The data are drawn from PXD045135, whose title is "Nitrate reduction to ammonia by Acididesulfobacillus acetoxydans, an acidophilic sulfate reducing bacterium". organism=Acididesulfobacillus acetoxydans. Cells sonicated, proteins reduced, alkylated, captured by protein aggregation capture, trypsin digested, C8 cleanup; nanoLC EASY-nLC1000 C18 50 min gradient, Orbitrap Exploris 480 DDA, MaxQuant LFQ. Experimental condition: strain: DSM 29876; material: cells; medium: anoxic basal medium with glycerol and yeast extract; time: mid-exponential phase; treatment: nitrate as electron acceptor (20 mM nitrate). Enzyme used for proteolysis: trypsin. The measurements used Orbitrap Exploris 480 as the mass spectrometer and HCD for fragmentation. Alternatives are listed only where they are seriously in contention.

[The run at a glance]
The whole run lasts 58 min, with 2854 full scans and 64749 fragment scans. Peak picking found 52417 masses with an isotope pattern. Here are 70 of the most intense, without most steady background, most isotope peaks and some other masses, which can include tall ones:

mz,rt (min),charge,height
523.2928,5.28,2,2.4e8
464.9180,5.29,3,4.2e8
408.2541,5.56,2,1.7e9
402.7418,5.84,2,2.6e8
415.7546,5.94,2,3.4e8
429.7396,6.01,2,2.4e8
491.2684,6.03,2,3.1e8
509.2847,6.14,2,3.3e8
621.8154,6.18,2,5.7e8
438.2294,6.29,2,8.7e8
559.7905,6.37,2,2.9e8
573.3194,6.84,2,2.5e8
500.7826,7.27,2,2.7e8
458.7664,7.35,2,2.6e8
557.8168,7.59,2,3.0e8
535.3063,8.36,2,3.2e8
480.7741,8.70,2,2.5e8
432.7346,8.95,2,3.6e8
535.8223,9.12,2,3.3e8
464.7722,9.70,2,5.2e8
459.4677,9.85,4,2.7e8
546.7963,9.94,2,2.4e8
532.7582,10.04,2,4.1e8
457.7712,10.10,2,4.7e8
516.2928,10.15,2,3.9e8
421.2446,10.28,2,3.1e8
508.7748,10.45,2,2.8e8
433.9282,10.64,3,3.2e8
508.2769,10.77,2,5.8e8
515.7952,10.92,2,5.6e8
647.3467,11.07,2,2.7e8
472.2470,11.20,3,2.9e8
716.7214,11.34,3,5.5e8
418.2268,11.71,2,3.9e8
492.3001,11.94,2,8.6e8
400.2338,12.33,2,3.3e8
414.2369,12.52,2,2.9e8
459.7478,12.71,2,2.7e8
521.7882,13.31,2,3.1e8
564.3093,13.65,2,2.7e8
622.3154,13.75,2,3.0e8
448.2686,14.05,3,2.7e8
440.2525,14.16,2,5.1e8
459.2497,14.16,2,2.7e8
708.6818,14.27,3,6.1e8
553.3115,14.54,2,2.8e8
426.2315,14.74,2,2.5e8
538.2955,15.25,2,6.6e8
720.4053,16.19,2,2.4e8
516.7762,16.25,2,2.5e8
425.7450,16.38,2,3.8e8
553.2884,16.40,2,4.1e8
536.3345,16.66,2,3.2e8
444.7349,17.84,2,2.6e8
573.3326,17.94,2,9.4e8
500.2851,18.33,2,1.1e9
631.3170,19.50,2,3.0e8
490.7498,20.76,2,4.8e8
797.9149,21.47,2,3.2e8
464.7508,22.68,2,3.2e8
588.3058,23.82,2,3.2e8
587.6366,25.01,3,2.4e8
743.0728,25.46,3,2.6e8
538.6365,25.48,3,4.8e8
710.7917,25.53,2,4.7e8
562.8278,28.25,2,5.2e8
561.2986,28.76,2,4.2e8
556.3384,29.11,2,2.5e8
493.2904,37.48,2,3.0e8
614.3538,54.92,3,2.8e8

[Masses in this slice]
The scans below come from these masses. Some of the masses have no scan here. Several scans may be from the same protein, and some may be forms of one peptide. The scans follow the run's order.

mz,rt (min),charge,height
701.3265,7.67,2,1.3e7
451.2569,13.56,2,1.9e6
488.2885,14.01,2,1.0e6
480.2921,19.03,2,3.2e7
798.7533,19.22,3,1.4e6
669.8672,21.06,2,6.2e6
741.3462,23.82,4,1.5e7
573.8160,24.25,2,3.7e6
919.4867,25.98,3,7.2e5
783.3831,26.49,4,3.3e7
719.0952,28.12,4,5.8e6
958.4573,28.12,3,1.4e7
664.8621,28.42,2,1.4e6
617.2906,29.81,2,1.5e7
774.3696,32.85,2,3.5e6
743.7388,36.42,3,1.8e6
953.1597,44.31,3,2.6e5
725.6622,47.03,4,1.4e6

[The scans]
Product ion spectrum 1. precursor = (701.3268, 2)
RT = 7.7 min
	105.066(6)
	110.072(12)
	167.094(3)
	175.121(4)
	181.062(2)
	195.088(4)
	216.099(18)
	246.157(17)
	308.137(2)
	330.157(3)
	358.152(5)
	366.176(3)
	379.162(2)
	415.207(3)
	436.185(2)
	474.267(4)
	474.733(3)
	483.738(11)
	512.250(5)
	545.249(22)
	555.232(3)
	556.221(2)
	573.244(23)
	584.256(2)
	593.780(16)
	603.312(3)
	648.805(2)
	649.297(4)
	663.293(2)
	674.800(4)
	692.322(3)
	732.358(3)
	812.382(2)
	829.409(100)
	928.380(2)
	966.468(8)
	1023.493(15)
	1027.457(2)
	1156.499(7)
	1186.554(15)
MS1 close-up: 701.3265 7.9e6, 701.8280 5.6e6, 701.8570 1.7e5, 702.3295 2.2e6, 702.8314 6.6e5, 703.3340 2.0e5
Assigned peaks:
175.121: y1 +R
246.157: y2 +A
474.267: y4 +VE
603.312: y5 +E
732.358: y6 +E
829.409: y7 +P
415.207: y7++
966.468: y8 +H
483.738: y8++
1023.493: y9 +G
512.250: y9++
1186.554: y10 +Y
593.780: y10++
216.099: b2 +SQ
379.162: b3 +Y
436.185: b4 +G
573.244: b5 +H
928.380: b8 +PEE
1027.457: b9 +V
1156.499: b10 +E
812.382: y7-NH3
474.733: y8-H2O++
648.805: y11-H2O++
649.297: y11-NH3++
555.232: b5-H2O
556.221: b5-NH3
545.249: a5
692.322: p-H2O++
167.094: int GH-CO
195.088: int GH
358.152: int YGH
584.256: int PEEVE
110.072: imm H
Candidates, best first: {"SQYGHPEEVEAR": "99%"}

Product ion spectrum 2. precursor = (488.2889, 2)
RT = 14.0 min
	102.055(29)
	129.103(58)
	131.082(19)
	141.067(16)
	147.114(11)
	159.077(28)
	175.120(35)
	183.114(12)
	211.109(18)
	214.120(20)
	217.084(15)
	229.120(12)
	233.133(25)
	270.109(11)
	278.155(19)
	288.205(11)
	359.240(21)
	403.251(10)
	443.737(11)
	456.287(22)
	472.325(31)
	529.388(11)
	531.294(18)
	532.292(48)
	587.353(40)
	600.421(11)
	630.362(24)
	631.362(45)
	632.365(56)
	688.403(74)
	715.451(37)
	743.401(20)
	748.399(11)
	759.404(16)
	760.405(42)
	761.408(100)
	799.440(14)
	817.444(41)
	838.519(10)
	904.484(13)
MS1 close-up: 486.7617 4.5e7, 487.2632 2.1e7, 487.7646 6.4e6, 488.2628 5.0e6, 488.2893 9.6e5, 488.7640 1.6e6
Assigned peaks:
175.120: y1 +R
529.388: y4 +ILK
600.421: y5 +A
715.451: y6 +D
233.133: a2
456.287: p-CH4SO++
Candidates, best first: {"M[Oxidation]LDAILKR": "90%"}

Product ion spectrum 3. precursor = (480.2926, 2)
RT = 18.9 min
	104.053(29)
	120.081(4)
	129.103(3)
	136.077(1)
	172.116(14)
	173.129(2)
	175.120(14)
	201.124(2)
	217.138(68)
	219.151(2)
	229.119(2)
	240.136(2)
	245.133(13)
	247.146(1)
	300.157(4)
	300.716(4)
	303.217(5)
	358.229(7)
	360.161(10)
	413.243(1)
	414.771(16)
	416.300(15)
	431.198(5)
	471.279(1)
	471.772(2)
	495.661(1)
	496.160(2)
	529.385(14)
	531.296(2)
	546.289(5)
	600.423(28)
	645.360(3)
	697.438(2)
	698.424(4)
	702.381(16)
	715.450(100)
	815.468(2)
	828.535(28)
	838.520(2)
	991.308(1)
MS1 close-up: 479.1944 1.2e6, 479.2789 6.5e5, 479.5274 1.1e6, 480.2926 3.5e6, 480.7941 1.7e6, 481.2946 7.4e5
Relative to scan 2, this peptide measures about 15.99 Da lighter. The peaks in common include that scan's y1, y4, y5 and y6.
Assigned peaks:
175.120: y1 +R
303.217: y2 +K
416.300: y3 +L
529.385: y4 +I
600.423: y5 +A
300.716: y5++
715.450: y6 +D
358.229: y6++
828.535: y7 +L
414.771: y7++
245.133: b2 +ML
360.161: b3 +D
431.198: b4 +A
697.438: y6-H2O
698.424: y6-NH3
217.138: a2
201.124: int LD-CO
229.119: int LD
300.157: int LDA
413.243: int LDAI
104.053: imm M
Candidates, best first: {"MLDAILKR": "99%"}
Probably mixed in: GSLGVELER [z=2] - y4 546.289, y5 645.360, y6 702.381, y7 815.468

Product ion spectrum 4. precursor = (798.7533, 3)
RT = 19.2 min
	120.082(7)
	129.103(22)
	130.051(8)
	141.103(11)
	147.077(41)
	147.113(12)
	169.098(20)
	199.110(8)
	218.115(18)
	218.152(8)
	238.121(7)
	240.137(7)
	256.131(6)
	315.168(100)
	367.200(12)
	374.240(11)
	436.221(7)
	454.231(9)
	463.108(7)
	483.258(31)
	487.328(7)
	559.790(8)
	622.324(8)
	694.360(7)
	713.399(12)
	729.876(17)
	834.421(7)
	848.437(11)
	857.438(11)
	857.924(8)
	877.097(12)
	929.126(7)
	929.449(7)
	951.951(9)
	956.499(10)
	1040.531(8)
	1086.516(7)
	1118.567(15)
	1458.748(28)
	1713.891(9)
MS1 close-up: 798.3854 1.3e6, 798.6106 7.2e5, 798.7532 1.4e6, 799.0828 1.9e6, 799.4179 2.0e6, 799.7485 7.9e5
Assigned peaks:
147.077: y1 +Q
218.115: y2 +A
315.168: y3 +P
483.258: y5 +PA
1118.567: b10
559.790: b10++
694.360: b13++ +PTA
1458.748: b14 +A
729.876: b14++
857.438: b17++ +PSA
1040.531: b21++
130.051: y1-NH3
848.437: b17-H2O++
141.103: int AP-CO
169.098: int AP
199.110: int PT
238.121: int APS-H2O
240.137: int AAP
256.131: int APS
367.200: int APTP
454.231: int PSAPT
120.082: imm F
Candidates, best first: {"ATIKYAHGFEPTAAPSAPTPAPAQ": "90%"}

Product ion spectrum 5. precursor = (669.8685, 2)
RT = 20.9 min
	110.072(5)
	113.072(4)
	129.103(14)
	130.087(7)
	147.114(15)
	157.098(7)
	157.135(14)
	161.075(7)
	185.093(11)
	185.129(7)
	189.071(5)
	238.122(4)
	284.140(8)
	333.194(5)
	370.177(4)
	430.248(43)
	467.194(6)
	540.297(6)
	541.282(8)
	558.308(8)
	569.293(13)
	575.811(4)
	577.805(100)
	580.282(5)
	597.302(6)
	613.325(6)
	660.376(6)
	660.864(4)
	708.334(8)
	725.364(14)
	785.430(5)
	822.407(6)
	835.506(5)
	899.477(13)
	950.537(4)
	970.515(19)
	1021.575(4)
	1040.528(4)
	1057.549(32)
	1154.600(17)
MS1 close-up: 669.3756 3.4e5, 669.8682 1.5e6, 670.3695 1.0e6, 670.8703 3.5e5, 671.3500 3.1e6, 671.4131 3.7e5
Assigned peaks:
147.114: y1 +K
333.194: y2 +W
430.248: y3 +P
558.308: y4 +Q
785.430: y6 +NI
899.477: y7 +N
970.515: y8 +A
1057.549: y9 +S
1154.600: y10 +P
577.805: y10++
613.325: y11++ +A
185.129: b2 +LA
129.103: y1-H2O
130.087: y1-NH3
540.297: y4-H2O
541.282: y4-NH3
1040.528: y9-NH3
569.293: y10-NH3++
157.135: a2
660.864: p-H2O++
157.098: int PS-CO
185.093: int PS
284.140: int PW
370.177: int PSAN
597.302: int PSANNI
Candidates, best first: {"LAPSANNIQPWK": "99%"}

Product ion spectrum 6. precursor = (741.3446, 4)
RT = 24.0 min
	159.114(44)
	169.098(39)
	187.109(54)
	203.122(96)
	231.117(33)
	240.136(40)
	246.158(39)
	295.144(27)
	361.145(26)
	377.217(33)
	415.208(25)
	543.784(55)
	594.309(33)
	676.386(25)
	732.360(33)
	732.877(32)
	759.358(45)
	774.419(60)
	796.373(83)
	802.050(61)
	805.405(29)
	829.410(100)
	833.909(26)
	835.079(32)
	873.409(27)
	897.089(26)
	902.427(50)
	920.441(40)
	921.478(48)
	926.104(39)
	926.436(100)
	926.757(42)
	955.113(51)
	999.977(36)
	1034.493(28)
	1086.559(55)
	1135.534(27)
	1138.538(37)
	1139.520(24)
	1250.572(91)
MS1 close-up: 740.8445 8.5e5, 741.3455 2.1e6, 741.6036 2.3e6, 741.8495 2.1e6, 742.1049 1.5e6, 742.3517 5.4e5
Relative to scan 1, the neutral mass is about 1560.71 Da heavier. Recurring here: scan 1's y2, y6, y7 and y7++.
Assigned peaks:
246.158: y2 +AR
732.360: y6
829.410: y7 +P
415.208: y7++
833.909: y14++
926.436: y16++ +NA
999.977: y17++ +F
1138.538: y19++ +NY
759.358: y19+++
802.050: y20+++ +Q
835.079: y21+++ +V
873.409: y22+++ +D
902.427: y23+++ +S
926.104: y24+++ +A
955.113: y25+++ +S
187.109: b2 +VS
169.098: b2-H2O
240.136: b3-H2O
159.114: a2
Candidates, best first: {"VSASDVQNYFNAHKSQYGHPEEVEAR": "90%"}
Probably mixed in: MVDTNDEWITTR [z=2] - b2 231.117, y3 377.217, y5 676.386, y8 1034.493, y10 1250.572

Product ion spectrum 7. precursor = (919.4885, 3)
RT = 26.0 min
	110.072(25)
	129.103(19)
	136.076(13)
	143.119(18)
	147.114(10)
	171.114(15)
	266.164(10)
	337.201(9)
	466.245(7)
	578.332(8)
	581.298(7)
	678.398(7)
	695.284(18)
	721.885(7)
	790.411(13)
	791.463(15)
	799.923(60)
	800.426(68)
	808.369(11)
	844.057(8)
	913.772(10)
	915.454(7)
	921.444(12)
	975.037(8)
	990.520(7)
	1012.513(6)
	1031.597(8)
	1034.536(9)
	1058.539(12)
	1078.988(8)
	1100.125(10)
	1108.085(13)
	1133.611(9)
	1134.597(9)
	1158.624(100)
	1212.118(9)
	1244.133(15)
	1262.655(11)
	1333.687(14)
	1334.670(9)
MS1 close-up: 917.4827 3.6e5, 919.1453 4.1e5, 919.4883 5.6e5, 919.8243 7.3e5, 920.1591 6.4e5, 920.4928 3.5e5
Assigned peaks:
147.114: y1 +K
578.332: y5
790.411: y7 +PD
990.520: y9 +VT
1158.624: y11 +PA
975.037: y18++
1031.597: y19++ +I
1100.125: y20++ +H
695.284: b6
808.369: b7 +I
921.444: b8 +I
1034.536: b9 +L
1133.611: b10 +V
1262.655: b11 +E
1333.687: b12 +A
799.923: b14++ +HK
129.103: y1-H2O
1212.118: b22-NH3++
143.119: int AV-CO
171.114: int AV
266.164: int HK
337.201: int AHK
466.245: int EAHK
581.298: int PAVTPD
110.072: imm H
136.076: imm Y
800.426: b14++ isotope
Candidates, best first: {"SSYGYHIILVEAHKPAVTPDFNAVK": "99%"}

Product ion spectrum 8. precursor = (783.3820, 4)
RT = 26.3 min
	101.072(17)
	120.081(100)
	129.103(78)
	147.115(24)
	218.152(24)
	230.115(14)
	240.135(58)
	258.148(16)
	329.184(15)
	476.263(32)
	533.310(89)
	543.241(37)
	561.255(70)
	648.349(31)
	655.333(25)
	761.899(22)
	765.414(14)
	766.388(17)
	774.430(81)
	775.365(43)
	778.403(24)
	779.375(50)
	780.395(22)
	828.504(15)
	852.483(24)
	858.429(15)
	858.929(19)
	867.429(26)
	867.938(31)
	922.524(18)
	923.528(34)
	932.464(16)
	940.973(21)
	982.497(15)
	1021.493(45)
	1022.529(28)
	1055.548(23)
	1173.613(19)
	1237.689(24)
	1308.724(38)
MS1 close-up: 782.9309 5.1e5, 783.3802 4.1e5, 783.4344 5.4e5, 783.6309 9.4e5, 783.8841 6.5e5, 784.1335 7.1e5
Assigned peaks:
147.115: y1 +K
218.152: y2 +A
533.310: y5 +PAF
648.349: y6 +D
779.375: y7 +M
1021.493: y9 +NQ
258.148: b2 +EK
561.255: b5 +STD
867.429: b17++
940.973: b18++ +F
129.103: y1-H2O
240.135: b2-H2O
543.241: b5-H2O
858.429: b17-H2O++
858.929: b17-NH3++
932.464: b18-NH3++
982.497: b19-H2O++
230.115: int TQ
101.072: imm Q
120.081: imm F
867.938: b17++ isotope
Candidates, best first: {"EKSTDPGSKDKGGELGFFTQNQMDPAFAK": "90%"}

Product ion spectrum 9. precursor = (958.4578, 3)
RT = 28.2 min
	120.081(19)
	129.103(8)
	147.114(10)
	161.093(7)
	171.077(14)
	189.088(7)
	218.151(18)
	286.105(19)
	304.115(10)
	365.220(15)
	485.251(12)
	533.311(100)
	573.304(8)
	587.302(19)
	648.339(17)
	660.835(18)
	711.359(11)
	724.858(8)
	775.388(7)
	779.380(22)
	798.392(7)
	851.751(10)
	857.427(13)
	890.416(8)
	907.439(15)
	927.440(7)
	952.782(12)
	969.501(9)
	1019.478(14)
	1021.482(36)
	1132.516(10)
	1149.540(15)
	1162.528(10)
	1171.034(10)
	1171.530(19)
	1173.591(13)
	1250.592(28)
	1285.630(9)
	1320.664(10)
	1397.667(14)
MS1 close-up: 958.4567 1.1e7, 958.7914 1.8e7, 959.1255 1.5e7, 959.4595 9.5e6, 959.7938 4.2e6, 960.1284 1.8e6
Relative to scan 8, this peptide measures about 257.15 Da lighter. Shared peaks include scan 8's y1, y2, y5, y6, y7 and y9. Shifted by that mass: that scan's b5 to 304.115 (b3 here).
Assigned peaks:
147.114: y1 +K
218.151: y2 +A
365.220: y3 +F
533.311: y5 +PA
648.339: y6 +D
779.380: y7 +M
907.439: y8 +Q
1021.482: y9 +N
1149.540: y10 +Q
1250.592: y11 +T
1397.667: y12 +F
1285.630: y24++
857.427: y24+++
189.088: b2 +ST
304.115: b3 +D
1171.034: b22++
129.103: y1-H2O
890.416: y8-NH3
1132.516: y10-NH3
171.077: b2-H2O
286.105: b3-H2O
161.093: a2
952.782: p-NH3+++
120.081: imm F
1171.530: b22++ isotope
Candidates, best first: {"STDPGSKDKGGELGFFTQNQMDPAFAK": "99%"}

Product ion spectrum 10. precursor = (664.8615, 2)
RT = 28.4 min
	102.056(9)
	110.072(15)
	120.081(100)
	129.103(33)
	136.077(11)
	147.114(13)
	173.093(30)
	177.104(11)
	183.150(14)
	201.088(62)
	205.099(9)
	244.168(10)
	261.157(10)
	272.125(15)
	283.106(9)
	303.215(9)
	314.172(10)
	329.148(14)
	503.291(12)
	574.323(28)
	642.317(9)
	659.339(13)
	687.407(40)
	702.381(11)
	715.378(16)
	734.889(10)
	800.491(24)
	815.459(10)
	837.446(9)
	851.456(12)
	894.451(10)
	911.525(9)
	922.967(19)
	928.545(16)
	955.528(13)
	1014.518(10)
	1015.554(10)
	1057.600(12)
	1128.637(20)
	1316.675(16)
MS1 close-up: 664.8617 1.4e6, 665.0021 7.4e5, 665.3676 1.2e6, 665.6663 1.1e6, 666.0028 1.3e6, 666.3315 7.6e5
Assigned peaks:
147.114: y1 +K
261.157: y2 +N
503.291: y4 +EL
574.323: y5 +A
687.407: y6 +I
800.491: y7 +I
928.545: y8 +Q
1057.600: y9 +E
1128.637: y10 +A
201.088: b2 +AE
272.125: b3 +A
642.317: b6 +EQI
129.103: y1-H2O
911.525: y8-NH3
173.093: a2
314.172: int IAE
329.148: int AEQ
102.056: imm E
Candidates, best first: {"AEAEQIIAELNK": "99%"}

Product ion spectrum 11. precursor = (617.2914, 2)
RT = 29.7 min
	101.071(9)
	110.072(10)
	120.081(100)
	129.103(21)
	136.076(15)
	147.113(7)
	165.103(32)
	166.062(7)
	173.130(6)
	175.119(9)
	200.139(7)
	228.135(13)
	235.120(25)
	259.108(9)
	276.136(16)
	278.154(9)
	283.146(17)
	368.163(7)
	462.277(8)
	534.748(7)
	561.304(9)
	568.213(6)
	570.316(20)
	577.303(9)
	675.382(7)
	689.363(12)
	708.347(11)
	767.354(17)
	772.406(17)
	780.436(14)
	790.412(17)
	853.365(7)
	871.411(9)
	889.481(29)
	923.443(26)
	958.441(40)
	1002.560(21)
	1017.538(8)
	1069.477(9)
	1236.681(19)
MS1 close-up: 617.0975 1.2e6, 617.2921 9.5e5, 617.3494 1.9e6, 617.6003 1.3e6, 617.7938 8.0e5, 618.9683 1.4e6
Assigned peaks:
147.113: y1 +K
278.154: y2 +M
462.277: y4 +AL
577.303: y5 +D
708.347: y6 +M
871.411: y7 +Y
958.441: y8 +S
276.136: b2 +FQ
129.103: y1-H2O
1069.477: y9-NH3
534.748: y9-H2O++
259.108: b2-NH3
101.071: imm Q
120.081: imm F
136.076: imm Y
Candidates, best first: {"FQSYMDALMK": "99%"}
Probably mixed in: KGDFLGATVQVIPHITNEIKER [z=4] - y1 175.119, b5 561.304, b7 689.363, b8 790.412, b9 889.481, y8 1002.560, b10 1017.538, y10 1236.681

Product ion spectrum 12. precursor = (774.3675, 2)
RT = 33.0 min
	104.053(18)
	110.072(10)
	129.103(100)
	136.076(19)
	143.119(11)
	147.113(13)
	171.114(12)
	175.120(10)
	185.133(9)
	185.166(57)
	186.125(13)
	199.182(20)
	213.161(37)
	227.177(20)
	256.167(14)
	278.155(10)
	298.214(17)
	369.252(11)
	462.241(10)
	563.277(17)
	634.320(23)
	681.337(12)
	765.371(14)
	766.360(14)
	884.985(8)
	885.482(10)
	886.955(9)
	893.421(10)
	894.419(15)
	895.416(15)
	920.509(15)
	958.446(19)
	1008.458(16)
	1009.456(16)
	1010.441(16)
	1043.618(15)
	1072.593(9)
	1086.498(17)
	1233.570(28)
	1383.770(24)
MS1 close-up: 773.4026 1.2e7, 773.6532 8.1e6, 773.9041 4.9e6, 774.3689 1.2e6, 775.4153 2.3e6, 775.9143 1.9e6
Compared with scan 11, this peptide measures about 314.15 Da heavier. The peaks in common include scan 11's y1, y2 and y8.
Assigned peaks:
147.113: y1 +K
278.155: y2 +M
958.446: y8
1086.498: y9 +Q
1233.570: y10 +F
681.337: y11++ +K
462.241: b4
129.103: y1-H2O
765.371: p-H2O++
104.053: imm M
136.076: imm Y
Candidates, best first: {"DAKFQSYMDALMK": "99%"}

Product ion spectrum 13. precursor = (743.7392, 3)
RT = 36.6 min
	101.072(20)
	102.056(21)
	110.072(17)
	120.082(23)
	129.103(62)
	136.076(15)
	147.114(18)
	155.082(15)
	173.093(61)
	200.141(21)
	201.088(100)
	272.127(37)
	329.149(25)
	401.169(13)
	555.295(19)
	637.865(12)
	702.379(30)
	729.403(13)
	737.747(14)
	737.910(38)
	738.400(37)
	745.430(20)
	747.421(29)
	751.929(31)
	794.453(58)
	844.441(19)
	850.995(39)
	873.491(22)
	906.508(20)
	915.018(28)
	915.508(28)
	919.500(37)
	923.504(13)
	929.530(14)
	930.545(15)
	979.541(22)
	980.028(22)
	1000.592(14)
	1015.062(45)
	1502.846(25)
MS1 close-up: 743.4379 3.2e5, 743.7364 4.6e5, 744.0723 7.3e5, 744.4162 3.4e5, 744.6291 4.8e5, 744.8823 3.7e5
Compared with scan 10, this peptide measures about 900.49 Da heavier. Shared peaks include scan 10's b2, b3 and y1.
Assigned peaks:
147.114: y1 +K
919.500: y9
637.865: y12++ +LNK
702.379: y13++ +E
737.910: y14++ +A
794.453: y15++ +I
850.995: y16++ +I
915.018: y17++ +Q
979.541: y18++ +E
1015.062: y19++ +A
201.088: b2 +AE
272.127: b3 +A
401.169: b4 +E
129.103: y1-H2O
200.141: y2-H2O
729.403: y14-NH3++
906.508: y17-NH3++
173.093: a2
737.747: p-H2O+++
329.149: int AEQ
101.072: imm Q
102.056: imm E
120.082: imm F
Candidates, best first: {"AEAEQIIAELNKGANFAQLAK": "99%"}

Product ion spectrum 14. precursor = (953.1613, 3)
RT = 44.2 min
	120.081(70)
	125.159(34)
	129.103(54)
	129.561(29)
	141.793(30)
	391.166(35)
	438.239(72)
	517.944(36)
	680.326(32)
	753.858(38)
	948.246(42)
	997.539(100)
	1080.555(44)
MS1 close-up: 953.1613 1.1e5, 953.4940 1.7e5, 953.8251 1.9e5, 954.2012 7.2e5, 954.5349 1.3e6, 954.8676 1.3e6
Assigned peaks:
438.239: y3 +YQK
997.539: y8
391.166: b3 +FQD
129.103: y1-H2O
680.326: b12-H2O++
120.081: imm F
Candidates, best first: {"FQDALKQQGMTEQELLDFLALYQK": "60%"}

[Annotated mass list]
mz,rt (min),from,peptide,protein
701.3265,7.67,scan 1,SQYGHPEEVEAR,peptidylprolyl isomerase (A0A8S0XV02)
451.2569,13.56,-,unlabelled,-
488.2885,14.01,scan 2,M[Oxidation]LDAILKR,Nitroreductase family (A0A8S0X4P0)
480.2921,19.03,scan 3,MLDAILKR,Nitroreductase family (A0A8S0X4P0)
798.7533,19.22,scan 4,ATIKYAHGFEPTAAPSAPTPAPAQ,peptidylprolyl isomerase (A0A8S0XV02)
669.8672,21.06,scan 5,LAPSANNIQPWK,Nitroreductase family (A0A8S0X4P0)
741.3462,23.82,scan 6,VSASDVQNYFNAHKSQYGHPEEVEAR,peptidylprolyl isomerase (A0A8S0XV02)
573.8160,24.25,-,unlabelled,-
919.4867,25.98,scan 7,SSYGYHIILVEAHKPAVTPDFNAVK,peptidylprolyl isomerase (A0A8S0XV02)
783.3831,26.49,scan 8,EKSTDPGSKDKGGELGFFTQNQMDPAFAK,peptidylprolyl isomerase (A0A8S0XV02)
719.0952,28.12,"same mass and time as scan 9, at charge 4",STDPGSKDKGGELGFFTQNQMDPAFAK,peptidylprolyl isomerase (A0A8S0XV02)
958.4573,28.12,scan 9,STDPGSKDKGGELGFFTQNQMDPAFAK,peptidylprolyl isomerase (A0A8S0XV02)
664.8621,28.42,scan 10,AEAEQIIAELNK,peptidylprolyl isomerase (A0A8S0XV02)
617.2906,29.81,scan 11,FQSYMDALMK,peptidylprolyl isomerase (A0A8S0XV02)
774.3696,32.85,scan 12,DAKFQSYMDALMK,peptidylprolyl isomerase (A0A8S0XV02)
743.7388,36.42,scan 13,AEAEQIIAELNKGANFAQLAK,peptidylprolyl isomerase (A0A8S0XV02)
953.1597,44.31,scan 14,FQDALKQQGMTEQELLDFLALYQK (uncertain),"peptidylprolyl isomerase (A0A8S0XV02), if the peptide is right"
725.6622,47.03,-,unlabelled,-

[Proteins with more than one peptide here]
- Scans 1, 4, 6, 7, 8, 9, 10, 11, 12 and 13: 10 peptides of peptidylprolyl isomerase (DEACI_0531, A0A8S0XV02). These scans cover residues 150-175, 183-232, 249-273, 286-298 and 300-323 of its 323 residues. Scan 14 may belong here too.
- Scans 2, 3 and 5: 2 peptides of Nitroreductase family (DEACI_1603, A0A8S0X4P0). These scans cover residues 1-8 and 33-44 of its 157 residues.